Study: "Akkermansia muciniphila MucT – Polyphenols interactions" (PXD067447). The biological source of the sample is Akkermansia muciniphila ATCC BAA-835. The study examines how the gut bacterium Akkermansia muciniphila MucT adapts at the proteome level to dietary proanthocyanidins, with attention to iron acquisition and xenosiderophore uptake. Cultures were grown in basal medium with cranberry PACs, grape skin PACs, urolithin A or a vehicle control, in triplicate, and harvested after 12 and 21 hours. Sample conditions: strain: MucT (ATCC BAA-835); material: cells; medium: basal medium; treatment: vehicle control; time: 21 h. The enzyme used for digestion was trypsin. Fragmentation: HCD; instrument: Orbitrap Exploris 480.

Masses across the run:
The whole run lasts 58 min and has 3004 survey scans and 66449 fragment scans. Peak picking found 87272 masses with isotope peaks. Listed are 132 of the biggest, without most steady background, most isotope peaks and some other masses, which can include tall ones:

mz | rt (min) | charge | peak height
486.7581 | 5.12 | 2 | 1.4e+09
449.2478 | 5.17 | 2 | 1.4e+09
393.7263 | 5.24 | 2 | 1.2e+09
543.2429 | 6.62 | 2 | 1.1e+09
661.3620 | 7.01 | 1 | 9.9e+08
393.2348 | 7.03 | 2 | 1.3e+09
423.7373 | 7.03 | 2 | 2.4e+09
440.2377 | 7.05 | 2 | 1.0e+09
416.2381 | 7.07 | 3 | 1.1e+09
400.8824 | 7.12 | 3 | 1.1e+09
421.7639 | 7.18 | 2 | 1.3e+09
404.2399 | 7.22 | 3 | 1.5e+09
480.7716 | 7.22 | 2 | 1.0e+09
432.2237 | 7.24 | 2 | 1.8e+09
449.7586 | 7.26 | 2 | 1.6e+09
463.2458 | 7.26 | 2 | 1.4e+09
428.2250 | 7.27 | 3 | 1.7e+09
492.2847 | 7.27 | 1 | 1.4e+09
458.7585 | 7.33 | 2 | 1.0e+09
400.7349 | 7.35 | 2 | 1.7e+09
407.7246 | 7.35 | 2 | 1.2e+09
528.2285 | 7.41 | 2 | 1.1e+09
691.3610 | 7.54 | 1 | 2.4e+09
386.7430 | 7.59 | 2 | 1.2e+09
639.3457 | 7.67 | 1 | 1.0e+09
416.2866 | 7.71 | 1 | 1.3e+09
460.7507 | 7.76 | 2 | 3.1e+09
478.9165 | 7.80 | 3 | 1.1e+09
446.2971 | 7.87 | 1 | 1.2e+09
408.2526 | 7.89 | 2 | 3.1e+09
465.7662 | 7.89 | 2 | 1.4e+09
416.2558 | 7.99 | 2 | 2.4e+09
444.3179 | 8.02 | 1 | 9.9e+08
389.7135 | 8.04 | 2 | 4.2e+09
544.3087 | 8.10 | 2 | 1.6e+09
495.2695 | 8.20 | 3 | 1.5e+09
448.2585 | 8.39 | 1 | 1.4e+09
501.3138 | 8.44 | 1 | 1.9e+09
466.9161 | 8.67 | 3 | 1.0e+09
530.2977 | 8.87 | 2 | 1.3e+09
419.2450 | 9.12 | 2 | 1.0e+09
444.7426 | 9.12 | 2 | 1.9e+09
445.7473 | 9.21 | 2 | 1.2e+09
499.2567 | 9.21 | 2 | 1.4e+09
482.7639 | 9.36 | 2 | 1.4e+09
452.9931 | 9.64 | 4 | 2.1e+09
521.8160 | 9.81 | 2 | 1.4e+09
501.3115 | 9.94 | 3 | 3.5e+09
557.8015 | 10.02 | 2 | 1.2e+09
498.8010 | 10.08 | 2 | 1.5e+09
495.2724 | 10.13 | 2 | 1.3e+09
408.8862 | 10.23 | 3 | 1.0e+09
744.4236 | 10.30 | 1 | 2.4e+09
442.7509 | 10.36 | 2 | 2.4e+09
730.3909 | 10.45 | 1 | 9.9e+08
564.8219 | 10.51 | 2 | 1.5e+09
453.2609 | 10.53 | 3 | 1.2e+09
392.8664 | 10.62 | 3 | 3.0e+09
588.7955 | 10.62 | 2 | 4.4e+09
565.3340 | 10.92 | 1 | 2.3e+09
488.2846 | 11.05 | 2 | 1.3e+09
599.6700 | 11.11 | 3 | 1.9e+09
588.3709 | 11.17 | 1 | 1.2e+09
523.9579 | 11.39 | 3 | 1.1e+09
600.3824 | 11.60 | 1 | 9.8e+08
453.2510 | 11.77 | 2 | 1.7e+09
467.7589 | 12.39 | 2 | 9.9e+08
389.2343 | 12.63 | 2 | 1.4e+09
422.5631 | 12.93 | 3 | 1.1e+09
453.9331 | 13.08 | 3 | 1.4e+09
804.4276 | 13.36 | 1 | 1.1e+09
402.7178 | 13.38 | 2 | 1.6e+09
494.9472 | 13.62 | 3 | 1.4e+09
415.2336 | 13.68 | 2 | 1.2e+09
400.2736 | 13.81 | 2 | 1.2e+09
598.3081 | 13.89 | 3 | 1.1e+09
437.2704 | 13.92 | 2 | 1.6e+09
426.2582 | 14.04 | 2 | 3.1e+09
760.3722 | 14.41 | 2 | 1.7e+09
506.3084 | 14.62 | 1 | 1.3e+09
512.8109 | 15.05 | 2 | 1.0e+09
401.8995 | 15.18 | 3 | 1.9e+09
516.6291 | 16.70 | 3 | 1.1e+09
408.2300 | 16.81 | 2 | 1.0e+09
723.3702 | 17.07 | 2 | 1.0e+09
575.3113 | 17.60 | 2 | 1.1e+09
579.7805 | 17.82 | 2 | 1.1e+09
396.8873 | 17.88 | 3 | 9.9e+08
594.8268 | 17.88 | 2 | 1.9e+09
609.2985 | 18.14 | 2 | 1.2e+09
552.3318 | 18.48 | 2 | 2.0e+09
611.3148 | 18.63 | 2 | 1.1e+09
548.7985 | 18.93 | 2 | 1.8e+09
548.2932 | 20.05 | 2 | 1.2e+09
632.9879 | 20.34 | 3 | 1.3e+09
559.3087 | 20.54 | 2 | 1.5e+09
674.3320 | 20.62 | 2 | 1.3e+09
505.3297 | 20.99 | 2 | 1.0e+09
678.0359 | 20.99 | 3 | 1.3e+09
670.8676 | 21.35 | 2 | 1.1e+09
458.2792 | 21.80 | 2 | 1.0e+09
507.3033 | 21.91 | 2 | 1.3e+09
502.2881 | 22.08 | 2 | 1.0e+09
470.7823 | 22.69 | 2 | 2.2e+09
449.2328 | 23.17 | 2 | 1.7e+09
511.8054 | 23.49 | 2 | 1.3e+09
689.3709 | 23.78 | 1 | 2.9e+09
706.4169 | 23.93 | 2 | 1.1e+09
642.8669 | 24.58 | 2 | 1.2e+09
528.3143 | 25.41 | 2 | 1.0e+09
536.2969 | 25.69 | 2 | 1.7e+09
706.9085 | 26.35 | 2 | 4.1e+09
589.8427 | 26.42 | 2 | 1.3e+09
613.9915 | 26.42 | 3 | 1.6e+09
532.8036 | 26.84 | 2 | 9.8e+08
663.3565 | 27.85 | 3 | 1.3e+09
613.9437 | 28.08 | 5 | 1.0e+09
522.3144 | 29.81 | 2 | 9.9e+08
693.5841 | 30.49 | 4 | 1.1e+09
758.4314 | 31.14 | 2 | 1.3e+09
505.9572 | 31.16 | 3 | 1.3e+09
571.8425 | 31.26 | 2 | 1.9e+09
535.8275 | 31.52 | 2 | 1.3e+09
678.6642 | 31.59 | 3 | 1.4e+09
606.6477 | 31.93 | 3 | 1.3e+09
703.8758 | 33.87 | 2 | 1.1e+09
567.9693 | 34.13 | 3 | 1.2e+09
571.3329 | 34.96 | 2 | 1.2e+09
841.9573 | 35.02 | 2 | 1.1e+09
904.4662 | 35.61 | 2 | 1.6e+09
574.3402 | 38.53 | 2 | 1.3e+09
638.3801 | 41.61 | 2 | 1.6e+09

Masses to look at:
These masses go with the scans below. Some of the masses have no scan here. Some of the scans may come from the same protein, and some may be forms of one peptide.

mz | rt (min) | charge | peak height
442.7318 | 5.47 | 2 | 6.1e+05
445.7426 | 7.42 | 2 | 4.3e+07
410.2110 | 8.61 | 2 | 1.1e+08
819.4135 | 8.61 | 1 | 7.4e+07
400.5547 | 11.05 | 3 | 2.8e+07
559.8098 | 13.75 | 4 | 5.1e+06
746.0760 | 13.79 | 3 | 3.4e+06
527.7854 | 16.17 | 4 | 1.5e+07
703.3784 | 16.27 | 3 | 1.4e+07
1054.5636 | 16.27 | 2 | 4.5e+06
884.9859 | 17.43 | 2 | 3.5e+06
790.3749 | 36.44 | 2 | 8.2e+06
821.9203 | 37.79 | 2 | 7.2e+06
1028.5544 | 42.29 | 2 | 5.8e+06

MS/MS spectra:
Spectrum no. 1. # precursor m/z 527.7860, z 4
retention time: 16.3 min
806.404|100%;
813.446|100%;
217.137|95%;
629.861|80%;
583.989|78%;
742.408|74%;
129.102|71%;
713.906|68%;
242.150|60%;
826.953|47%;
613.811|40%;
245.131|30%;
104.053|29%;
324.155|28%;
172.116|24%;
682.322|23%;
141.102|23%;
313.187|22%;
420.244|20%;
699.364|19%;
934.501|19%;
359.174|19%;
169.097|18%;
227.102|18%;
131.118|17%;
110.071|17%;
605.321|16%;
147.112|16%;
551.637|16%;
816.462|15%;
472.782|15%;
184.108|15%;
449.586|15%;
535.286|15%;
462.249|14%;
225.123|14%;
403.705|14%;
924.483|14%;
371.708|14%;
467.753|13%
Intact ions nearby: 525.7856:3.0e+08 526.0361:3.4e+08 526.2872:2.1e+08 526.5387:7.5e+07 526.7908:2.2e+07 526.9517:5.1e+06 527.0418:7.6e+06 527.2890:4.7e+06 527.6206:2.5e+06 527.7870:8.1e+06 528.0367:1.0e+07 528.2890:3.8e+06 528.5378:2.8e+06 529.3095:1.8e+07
Sequences that fit:
#1 MLNPPEPAPVKKPSSPQYK (very high)
From: ParB-like partition protein (Amuc_0133, B2ULT3)
Interpreted peaks: 104.05 [Imm-M], 129.10 [y(1)-H2O], 141.10 [PA-CO internal], 147.11 [y(1)], 169.10 [PA internal], 217.14 [a(2)], 227.10 [PE internal], 245.13 [b(2)], 313.19 [KPS internal], 324.16 [PPE internal], 359.17 [b(3)], 403.71 [y(7)++], 420.24 [y(11)+++], 467.75 [y(8)++], 535.29 [y(4)], 551.64 [y(15)+++], 583.99 [y(16)+++], 629.86 [y(11)++], 682.32 [b(6)], 713.91 [y(13)++], 806.40 [y(7)], 826.95 [y(15)++], 934.50 [y(8)]

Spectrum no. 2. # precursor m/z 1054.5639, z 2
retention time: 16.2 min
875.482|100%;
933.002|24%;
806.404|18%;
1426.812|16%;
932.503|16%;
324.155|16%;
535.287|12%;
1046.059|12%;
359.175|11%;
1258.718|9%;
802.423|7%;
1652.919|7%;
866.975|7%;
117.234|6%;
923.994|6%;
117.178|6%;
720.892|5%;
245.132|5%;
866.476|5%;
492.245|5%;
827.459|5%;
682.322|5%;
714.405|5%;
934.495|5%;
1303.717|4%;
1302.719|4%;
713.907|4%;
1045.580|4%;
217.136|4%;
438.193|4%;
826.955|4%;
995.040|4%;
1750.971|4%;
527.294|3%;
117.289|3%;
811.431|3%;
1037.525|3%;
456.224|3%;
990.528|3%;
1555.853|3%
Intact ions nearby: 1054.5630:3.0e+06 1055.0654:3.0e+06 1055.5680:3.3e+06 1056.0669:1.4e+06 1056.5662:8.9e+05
The same neutral mass as scan 1, at another charge and at about the same time. Shared peaks include scan 1's b(2), b(3), b(6), y(4), y(7), y(8), y(13)++ and y(15)++.
Sequences that fit:
#1 MLNPPEPAPVKKPSSPQYK (very high)
From: ParB-like partition protein (Amuc_0133, B2ULT3)
Interpreted peaks: 217.14 [a(2)], 245.13 [b(2)], 324.16 [PPE internal], 359.18 [b(3)], 456.22 [b(4)], 492.25 [PPEPA internal], 535.29 [y(4)], 682.32 [b(6)], 713.91 [y(13)++], 714.41 [y(13)++ iso1], 806.40 [y(7)], 826.96 [y(15)++], 827.46 [y(15)++ iso1], 866.48 [y(16)-H2O++], 866.98 [y(16)-NH3++], 875.48 [y(16)++], 923.99 [y(17)-NH3++], 932.50 [y(17)++], 933.00 [y(17)++ iso1], 934.50 [y(8)], 1046.06 [prec-NH3++], 1258.72 [y(11)], 1302.72 [b(12)], 1303.72 [b(12) iso1], 1426.81 [y(13)], 1555.85 [y(14)], 1652.92 [y(15)]

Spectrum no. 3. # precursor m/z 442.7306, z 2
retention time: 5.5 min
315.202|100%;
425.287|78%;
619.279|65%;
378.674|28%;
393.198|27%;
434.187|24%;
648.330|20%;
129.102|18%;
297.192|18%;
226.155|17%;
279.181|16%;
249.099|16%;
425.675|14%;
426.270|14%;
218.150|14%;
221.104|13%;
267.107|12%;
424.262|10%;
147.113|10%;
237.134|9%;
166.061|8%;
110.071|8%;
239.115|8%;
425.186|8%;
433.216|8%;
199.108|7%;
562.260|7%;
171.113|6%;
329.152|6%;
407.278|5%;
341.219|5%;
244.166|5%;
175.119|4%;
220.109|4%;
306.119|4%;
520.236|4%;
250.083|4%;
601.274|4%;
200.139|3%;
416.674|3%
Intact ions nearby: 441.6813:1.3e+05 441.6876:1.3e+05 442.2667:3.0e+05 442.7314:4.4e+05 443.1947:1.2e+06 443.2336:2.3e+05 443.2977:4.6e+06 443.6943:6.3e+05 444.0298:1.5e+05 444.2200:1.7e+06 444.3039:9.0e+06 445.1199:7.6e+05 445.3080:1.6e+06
Sequences that fit:
#1 VHEESRK (high)
From: Uncharacterized protein (Amuc_0231, B2UMC5)
Interpreted peaks: 110.07 [Imm-H], 129.10 [y(1)-H2O], 147.11 [y(1)], 237.13 [b(2)], 393.20 [y(6)++], 648.33 [y(5)]

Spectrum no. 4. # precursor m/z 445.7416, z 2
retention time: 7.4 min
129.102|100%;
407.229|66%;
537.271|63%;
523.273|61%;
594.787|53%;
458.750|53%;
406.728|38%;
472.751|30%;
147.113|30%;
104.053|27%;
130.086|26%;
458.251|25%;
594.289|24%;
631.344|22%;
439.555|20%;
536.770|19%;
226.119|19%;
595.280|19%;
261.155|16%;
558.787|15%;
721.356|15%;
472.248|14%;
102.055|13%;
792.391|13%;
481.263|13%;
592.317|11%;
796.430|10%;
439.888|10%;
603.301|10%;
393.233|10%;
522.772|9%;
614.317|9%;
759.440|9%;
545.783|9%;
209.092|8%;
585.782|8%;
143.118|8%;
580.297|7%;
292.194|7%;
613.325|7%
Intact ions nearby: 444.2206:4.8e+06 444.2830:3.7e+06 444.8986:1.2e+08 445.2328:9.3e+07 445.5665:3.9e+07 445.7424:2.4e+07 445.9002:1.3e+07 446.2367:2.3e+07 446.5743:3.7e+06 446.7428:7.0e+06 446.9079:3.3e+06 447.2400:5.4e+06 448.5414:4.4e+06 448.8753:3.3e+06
Sequences that fit:
#1 MKQGDIAK (high)
From: ParB-like partition protein (Amuc_0133, B2ULT3)
Interpreted peaks: 104.05 [Imm-M], 129.10 [y(1)-H2O], 130.09 [y(1)-NH3], 147.11 [y(1)], 613.33 [y(6)-H2O], 614.32 [y(6)-NH3], 631.34 [y(6)], 759.44 [y(7)]

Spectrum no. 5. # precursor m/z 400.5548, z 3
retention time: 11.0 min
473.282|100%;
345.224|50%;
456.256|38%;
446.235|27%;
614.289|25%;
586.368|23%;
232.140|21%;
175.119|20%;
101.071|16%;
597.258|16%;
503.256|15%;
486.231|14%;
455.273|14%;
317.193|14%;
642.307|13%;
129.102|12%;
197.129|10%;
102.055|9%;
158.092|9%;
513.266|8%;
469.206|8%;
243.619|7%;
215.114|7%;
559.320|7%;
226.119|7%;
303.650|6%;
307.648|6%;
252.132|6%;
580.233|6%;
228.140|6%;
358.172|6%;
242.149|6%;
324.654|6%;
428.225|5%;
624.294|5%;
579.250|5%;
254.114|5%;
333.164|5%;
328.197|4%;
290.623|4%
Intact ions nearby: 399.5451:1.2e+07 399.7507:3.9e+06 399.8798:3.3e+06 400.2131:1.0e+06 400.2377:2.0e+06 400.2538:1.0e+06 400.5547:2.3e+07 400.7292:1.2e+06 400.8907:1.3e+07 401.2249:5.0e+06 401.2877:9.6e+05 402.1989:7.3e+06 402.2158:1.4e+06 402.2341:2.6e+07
Sequences that fit:
#1 NKDQQIQLGR (very high)
From: ParB-like partition protein (Amuc_0133, B2ULT3)
Interpreted peaks: 101.07 [Imm-Q], 158.09 [y(1)-NH3], 175.12 [y(1)], 215.11 [y(2)-NH3], 226.12 [b(2)-NH3], 232.14 [y(2)], 242.15 [QI internal], 243.62 [b(4)++], 307.65 [b(5)++], 328.20 [y(3)-NH3], 345.22 [y(3)], 358.17 [b(3)], 455.27 [y(4)-H2O], 456.26 [y(4)-NH3], 469.21 [b(4)-NH3], 473.28 [y(4)], 486.23 [b(4)], 586.37 [y(5)], 597.26 [b(5)-NH3], 614.29 [b(5)]
Likely interfering peptide: KATPDELEAAR, 3+, precursor 400.88. Ions: 317.19 [y(3)], 446.24 [y(4)], 513.27 [b(5)], 559.32 [y(5)], 642.31 [b(6)]

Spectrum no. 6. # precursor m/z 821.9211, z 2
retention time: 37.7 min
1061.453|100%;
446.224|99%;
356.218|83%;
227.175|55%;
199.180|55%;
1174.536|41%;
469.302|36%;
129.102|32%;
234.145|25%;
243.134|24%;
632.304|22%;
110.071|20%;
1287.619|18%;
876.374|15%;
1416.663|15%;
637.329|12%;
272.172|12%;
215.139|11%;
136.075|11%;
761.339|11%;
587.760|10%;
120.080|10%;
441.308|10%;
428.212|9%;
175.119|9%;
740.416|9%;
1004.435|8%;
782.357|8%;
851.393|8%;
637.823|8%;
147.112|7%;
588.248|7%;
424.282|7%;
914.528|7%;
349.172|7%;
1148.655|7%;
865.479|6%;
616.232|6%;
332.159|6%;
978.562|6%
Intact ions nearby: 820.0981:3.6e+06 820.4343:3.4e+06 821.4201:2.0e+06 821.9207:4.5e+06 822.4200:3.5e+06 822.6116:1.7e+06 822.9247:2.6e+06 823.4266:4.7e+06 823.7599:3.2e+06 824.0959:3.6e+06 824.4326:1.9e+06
Sequences that fit:
#1 ILELLGQDEWPDSK (very high)
From: ParB-like partition protein (Amuc_0133, B2ULT3)
Interpreted peaks: 129.10 [y(1)-H2O], 147.11 [y(1)], 199.18 [a(2)], 215.14 [LE-CO internal], 227.18 [b(2)], 234.15 [y(2)], 243.13 [LE internal], 349.17 [y(3)], 356.22 [b(3)], 428.21 [y(4)-H2O], 441.31 [a(4)], 446.22 [y(4)], 469.30 [b(4)], 632.30 [y(5)], 761.34 [y(6)], 876.37 [y(7)], 1004.44 [y(8)], 1061.45 [y(9)], 1174.54 [y(10)], 1287.62 [y(11)], 1416.66 [y(12)]

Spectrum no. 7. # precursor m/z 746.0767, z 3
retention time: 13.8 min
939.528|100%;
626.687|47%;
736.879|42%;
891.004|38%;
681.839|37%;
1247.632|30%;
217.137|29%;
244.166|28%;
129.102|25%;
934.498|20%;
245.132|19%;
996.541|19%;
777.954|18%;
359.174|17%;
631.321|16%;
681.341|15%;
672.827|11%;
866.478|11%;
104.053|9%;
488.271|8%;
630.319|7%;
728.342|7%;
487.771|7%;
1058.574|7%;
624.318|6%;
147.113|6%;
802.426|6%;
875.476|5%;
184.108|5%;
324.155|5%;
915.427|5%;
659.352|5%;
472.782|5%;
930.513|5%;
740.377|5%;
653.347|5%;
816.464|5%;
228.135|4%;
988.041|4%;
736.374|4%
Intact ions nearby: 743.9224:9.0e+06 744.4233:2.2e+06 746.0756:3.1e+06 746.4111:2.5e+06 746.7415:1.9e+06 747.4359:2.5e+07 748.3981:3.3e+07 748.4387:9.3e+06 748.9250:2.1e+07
Relative to scan 1, this peptide measures about 128.09 Da heavier. Recurring here: that scan's b(2), b(3) and y(1). Shifted by that mass, divided by the ion's charge: that scan's y(7) to 934.50 (y(8) here), y(13)++ to 777.95 (y(14)++ here), y(15)++ to 891.00 (y(16)++ here), y(16)+++ to 626.69 (y(17)+++ here).
Sequences that fit:
#1 MLNPPEPAPVKKPSSPQYKK (high)
From: ParB-like partition protein (Amuc_0133, B2ULT3)
Interpreted peaks: 104.05 [Imm-M], 129.10 [y(1)-H2O], 147.11 [y(1)], 217.14 [a(2)], 228.14 [LN internal], 245.13 [b(2)], 324.16 [PPE internal], 359.17 [b(3)], 626.69 [y(17)+++], 777.95 [y(14)++], 891.00 [y(16)++], 934.50 [y(8)], 939.53 [y(17)++], 988.04 [y(18)-NH3++], 996.54 [y(18)++]

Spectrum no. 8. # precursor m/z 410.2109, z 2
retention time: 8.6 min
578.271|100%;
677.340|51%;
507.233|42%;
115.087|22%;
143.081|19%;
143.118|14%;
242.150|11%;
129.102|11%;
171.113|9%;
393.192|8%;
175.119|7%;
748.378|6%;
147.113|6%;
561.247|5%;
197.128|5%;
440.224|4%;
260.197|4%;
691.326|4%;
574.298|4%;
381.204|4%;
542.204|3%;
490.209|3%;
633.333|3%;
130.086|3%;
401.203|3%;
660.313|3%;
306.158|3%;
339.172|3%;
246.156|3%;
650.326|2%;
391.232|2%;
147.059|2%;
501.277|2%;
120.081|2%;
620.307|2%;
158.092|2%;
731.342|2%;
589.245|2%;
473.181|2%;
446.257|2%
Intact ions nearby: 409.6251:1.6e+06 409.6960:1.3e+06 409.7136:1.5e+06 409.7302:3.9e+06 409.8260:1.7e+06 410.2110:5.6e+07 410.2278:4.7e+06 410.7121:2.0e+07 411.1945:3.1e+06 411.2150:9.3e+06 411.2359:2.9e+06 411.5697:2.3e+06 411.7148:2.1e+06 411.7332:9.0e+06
Sequences that fit:
#1 AAVANSMR (very high)
From: ParB-like partition protein (Amuc_0133, B2ULT3)
Interpreted peaks: 115.09 [a(2)], 143.08 [b(2)], 143.12 [AV-CO internal], 158.09 [y(1)-NH3], 171.11 [AV internal], 175.12 [y(1)], 242.15 [b(3)], 306.16 [y(2)], 339.17 [y(6)++], 393.19 [y(3)], 401.20 [prec-H2O++], 490.21 [y(4)-NH3], 507.23 [y(4)], 561.25 [y(5)-NH3], 578.27 [y(5)], 660.31 [y(6)-NH3], 677.34 [y(6)], 748.38 [y(7)]

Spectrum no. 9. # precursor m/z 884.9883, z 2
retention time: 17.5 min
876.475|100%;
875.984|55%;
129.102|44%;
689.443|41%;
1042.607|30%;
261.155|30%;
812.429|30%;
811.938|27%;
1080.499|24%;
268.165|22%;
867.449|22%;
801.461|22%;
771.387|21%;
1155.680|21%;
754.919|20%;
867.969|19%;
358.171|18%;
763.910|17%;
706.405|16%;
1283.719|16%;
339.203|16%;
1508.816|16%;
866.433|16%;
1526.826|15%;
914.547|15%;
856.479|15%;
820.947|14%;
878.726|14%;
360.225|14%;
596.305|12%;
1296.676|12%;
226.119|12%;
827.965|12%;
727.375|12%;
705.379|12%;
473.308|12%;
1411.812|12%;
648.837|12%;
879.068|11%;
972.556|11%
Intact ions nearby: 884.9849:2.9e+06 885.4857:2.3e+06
Compared with scan 5, this peptide measures about 569.32 Da heavier. The peaks in common include that scan's b(3). Moved by the same mass: scan 5's y(2) to 801.46 (y(7) here), y(3) to 914.55 (y(8) here), y(4) to 1042.61 (y(9) here), y(5) to 1155.68 (y(10) here).
Sequences that fit:
#1 NKDQQIQLGRDIVNK (very high)
From: ParB-like partition protein (Amuc_0133, B2ULT3)
Interpreted peaks: 129.10 [y(1)-H2O], 226.12 [b(2)-NH3], 261.16 [y(2)], 358.17 [b(3)], 360.23 [y(3)], 473.31 [y(4)], 648.84 [b(11)++], 705.38 [b(12)++], 706.41 [y(12)++], 727.38 [b(6)], 754.92 [b(13)++], 763.91 [y(13)++], 801.46 [y(7)], 811.94 [b(14)++], 827.97 [y(14)++], 875.98 [prec-H2O++], 876.48 [prec-NH3++], 914.55 [y(8)], 1042.61 [y(9)], 1155.68 [y(10)], 1283.72 [y(11)], 1296.68 [b(11)], 1411.81 [y(12)], 1508.82 [b(13)], 1526.83 [y(13)]

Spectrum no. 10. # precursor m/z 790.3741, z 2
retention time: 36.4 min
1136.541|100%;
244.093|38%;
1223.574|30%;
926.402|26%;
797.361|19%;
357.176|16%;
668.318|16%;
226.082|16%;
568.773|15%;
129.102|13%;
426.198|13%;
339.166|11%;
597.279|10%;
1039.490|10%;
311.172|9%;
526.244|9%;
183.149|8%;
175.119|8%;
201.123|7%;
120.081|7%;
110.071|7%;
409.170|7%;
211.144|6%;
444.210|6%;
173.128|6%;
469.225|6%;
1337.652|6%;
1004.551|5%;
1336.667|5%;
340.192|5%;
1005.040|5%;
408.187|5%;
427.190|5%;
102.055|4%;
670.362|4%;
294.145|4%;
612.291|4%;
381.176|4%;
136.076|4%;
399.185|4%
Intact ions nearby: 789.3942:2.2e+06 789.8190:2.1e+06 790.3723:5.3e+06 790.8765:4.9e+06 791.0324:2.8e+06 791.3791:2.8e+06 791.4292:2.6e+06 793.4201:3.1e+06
Sequences that fit:
#1 ENLSPLEEAAGYMR (very high)
From: ParB-like partition protein (Amuc_0133, B2ULT3)
Interpreted peaks: 102.06 [a(1)], 136.08 [Imm-Y], 173.13 [LS-CO internal], 175.12 [y(1)], 183.15 [PL-CO internal], 201.12 [LS internal], 211.14 [PL internal], 226.08 [b(2)-H2O], 244.09 [b(2)], 339.17 [b(3)-H2O], 357.18 [b(3)], 399.19 [y(7)++], 426.20 [b(4)-H2O], 444.21 [b(4)], 469.23 [y(3)], 526.24 [y(4)], 568.77 [y(10)++], 597.28 [y(5)], 612.29 [y(11)++], 668.32 [y(6)], 797.36 [y(7)], 926.40 [y(8)], 1039.49 [y(9)], 1136.54 [y(10)], 1223.57 [y(11)], 1336.67 [y(12)]

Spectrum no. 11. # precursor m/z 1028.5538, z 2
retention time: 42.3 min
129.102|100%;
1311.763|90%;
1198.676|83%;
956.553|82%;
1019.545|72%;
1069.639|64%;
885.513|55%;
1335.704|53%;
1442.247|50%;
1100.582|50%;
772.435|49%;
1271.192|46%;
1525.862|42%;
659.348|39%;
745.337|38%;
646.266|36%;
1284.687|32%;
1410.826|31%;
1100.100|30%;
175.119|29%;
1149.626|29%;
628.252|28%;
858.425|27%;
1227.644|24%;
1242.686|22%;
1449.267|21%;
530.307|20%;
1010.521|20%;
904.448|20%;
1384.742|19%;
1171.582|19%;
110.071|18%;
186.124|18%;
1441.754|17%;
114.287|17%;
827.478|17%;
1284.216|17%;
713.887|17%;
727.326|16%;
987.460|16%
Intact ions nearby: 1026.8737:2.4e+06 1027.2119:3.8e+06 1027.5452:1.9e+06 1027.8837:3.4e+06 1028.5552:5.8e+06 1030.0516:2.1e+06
Sequences that fit:
#1 EASDKDVLELALIENLQR (very high)
From: ParB-like partition protein (Amuc_0133, B2ULT3)
Interpreted peaks: 175.12 [y(1)], 530.31 [y(4)], 628.25 [b(6)-H2O], 646.27 [b(6)], 659.35 [y(5)], 727.33 [b(7)-H2O], 745.34 [b(7)], 772.44 [y(6)], 827.48 [y(14)++], 858.43 [b(8)], 885.51 [y(7)], 956.55 [y(8)], 987.46 [b(9)], 1019.55 [prec-H2O++], 1069.64 [y(9)], 1171.58 [b(11)], 1198.68 [y(10)], 1284.69 [b(12)], 1311.76 [y(11)], 1410.83 [y(12)], 1525.86 [y(13)]

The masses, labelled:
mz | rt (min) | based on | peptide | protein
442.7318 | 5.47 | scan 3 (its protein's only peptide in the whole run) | VHEESRK | Uncharacterized protein (B2UMC5) (rests on one peptide)
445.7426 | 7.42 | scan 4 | MKQGDIAK | ParB-like partition protein (B2ULT3)
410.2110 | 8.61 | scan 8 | AAVANSMR | ParB-like partition protein (B2ULT3)
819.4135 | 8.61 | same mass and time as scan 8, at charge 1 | AAVANSMR | ParB-like partition protein (B2ULT3)
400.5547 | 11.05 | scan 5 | NKDQQIQLGR | ParB-like partition protein (B2ULT3)
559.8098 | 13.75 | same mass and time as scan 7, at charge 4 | MLNPPEPAPVKKPSSPQYKK | ParB-like partition protein (B2ULT3)
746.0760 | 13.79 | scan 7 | MLNPPEPAPVKKPSSPQYKK | ParB-like partition protein (B2ULT3)
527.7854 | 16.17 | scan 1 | MLNPPEPAPVKKPSSPQYK | ParB-like partition protein (B2ULT3)
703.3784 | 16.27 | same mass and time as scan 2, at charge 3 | MLNPPEPAPVKKPSSPQYK | ParB-like partition protein (B2ULT3)
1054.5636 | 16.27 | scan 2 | MLNPPEPAPVKKPSSPQYK | ParB-like partition protein (B2ULT3)
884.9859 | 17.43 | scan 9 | NKDQQIQLGRDIVNK | ParB-like partition protein (B2ULT3)
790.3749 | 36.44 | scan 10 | ENLSPLEEAAGYMR | ParB-like partition protein (B2ULT3)
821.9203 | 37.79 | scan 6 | ILELLGQDEWPDSK | ParB-like partition protein (B2ULT3)
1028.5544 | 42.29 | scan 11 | EASDKDVLELALIENLQR | ParB-like partition protein (B2ULT3)

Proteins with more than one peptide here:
- Scans 1, 2, 4, 5, 6, 7, 8, 9, 10 and 11: 9 peptides of ParB-like partition protein (Amuc_0133, B2ULT3). These scans cover residues 108-139, 146-153, 160-167, 197-211, 225-244 and 281-294 of its 294 residues.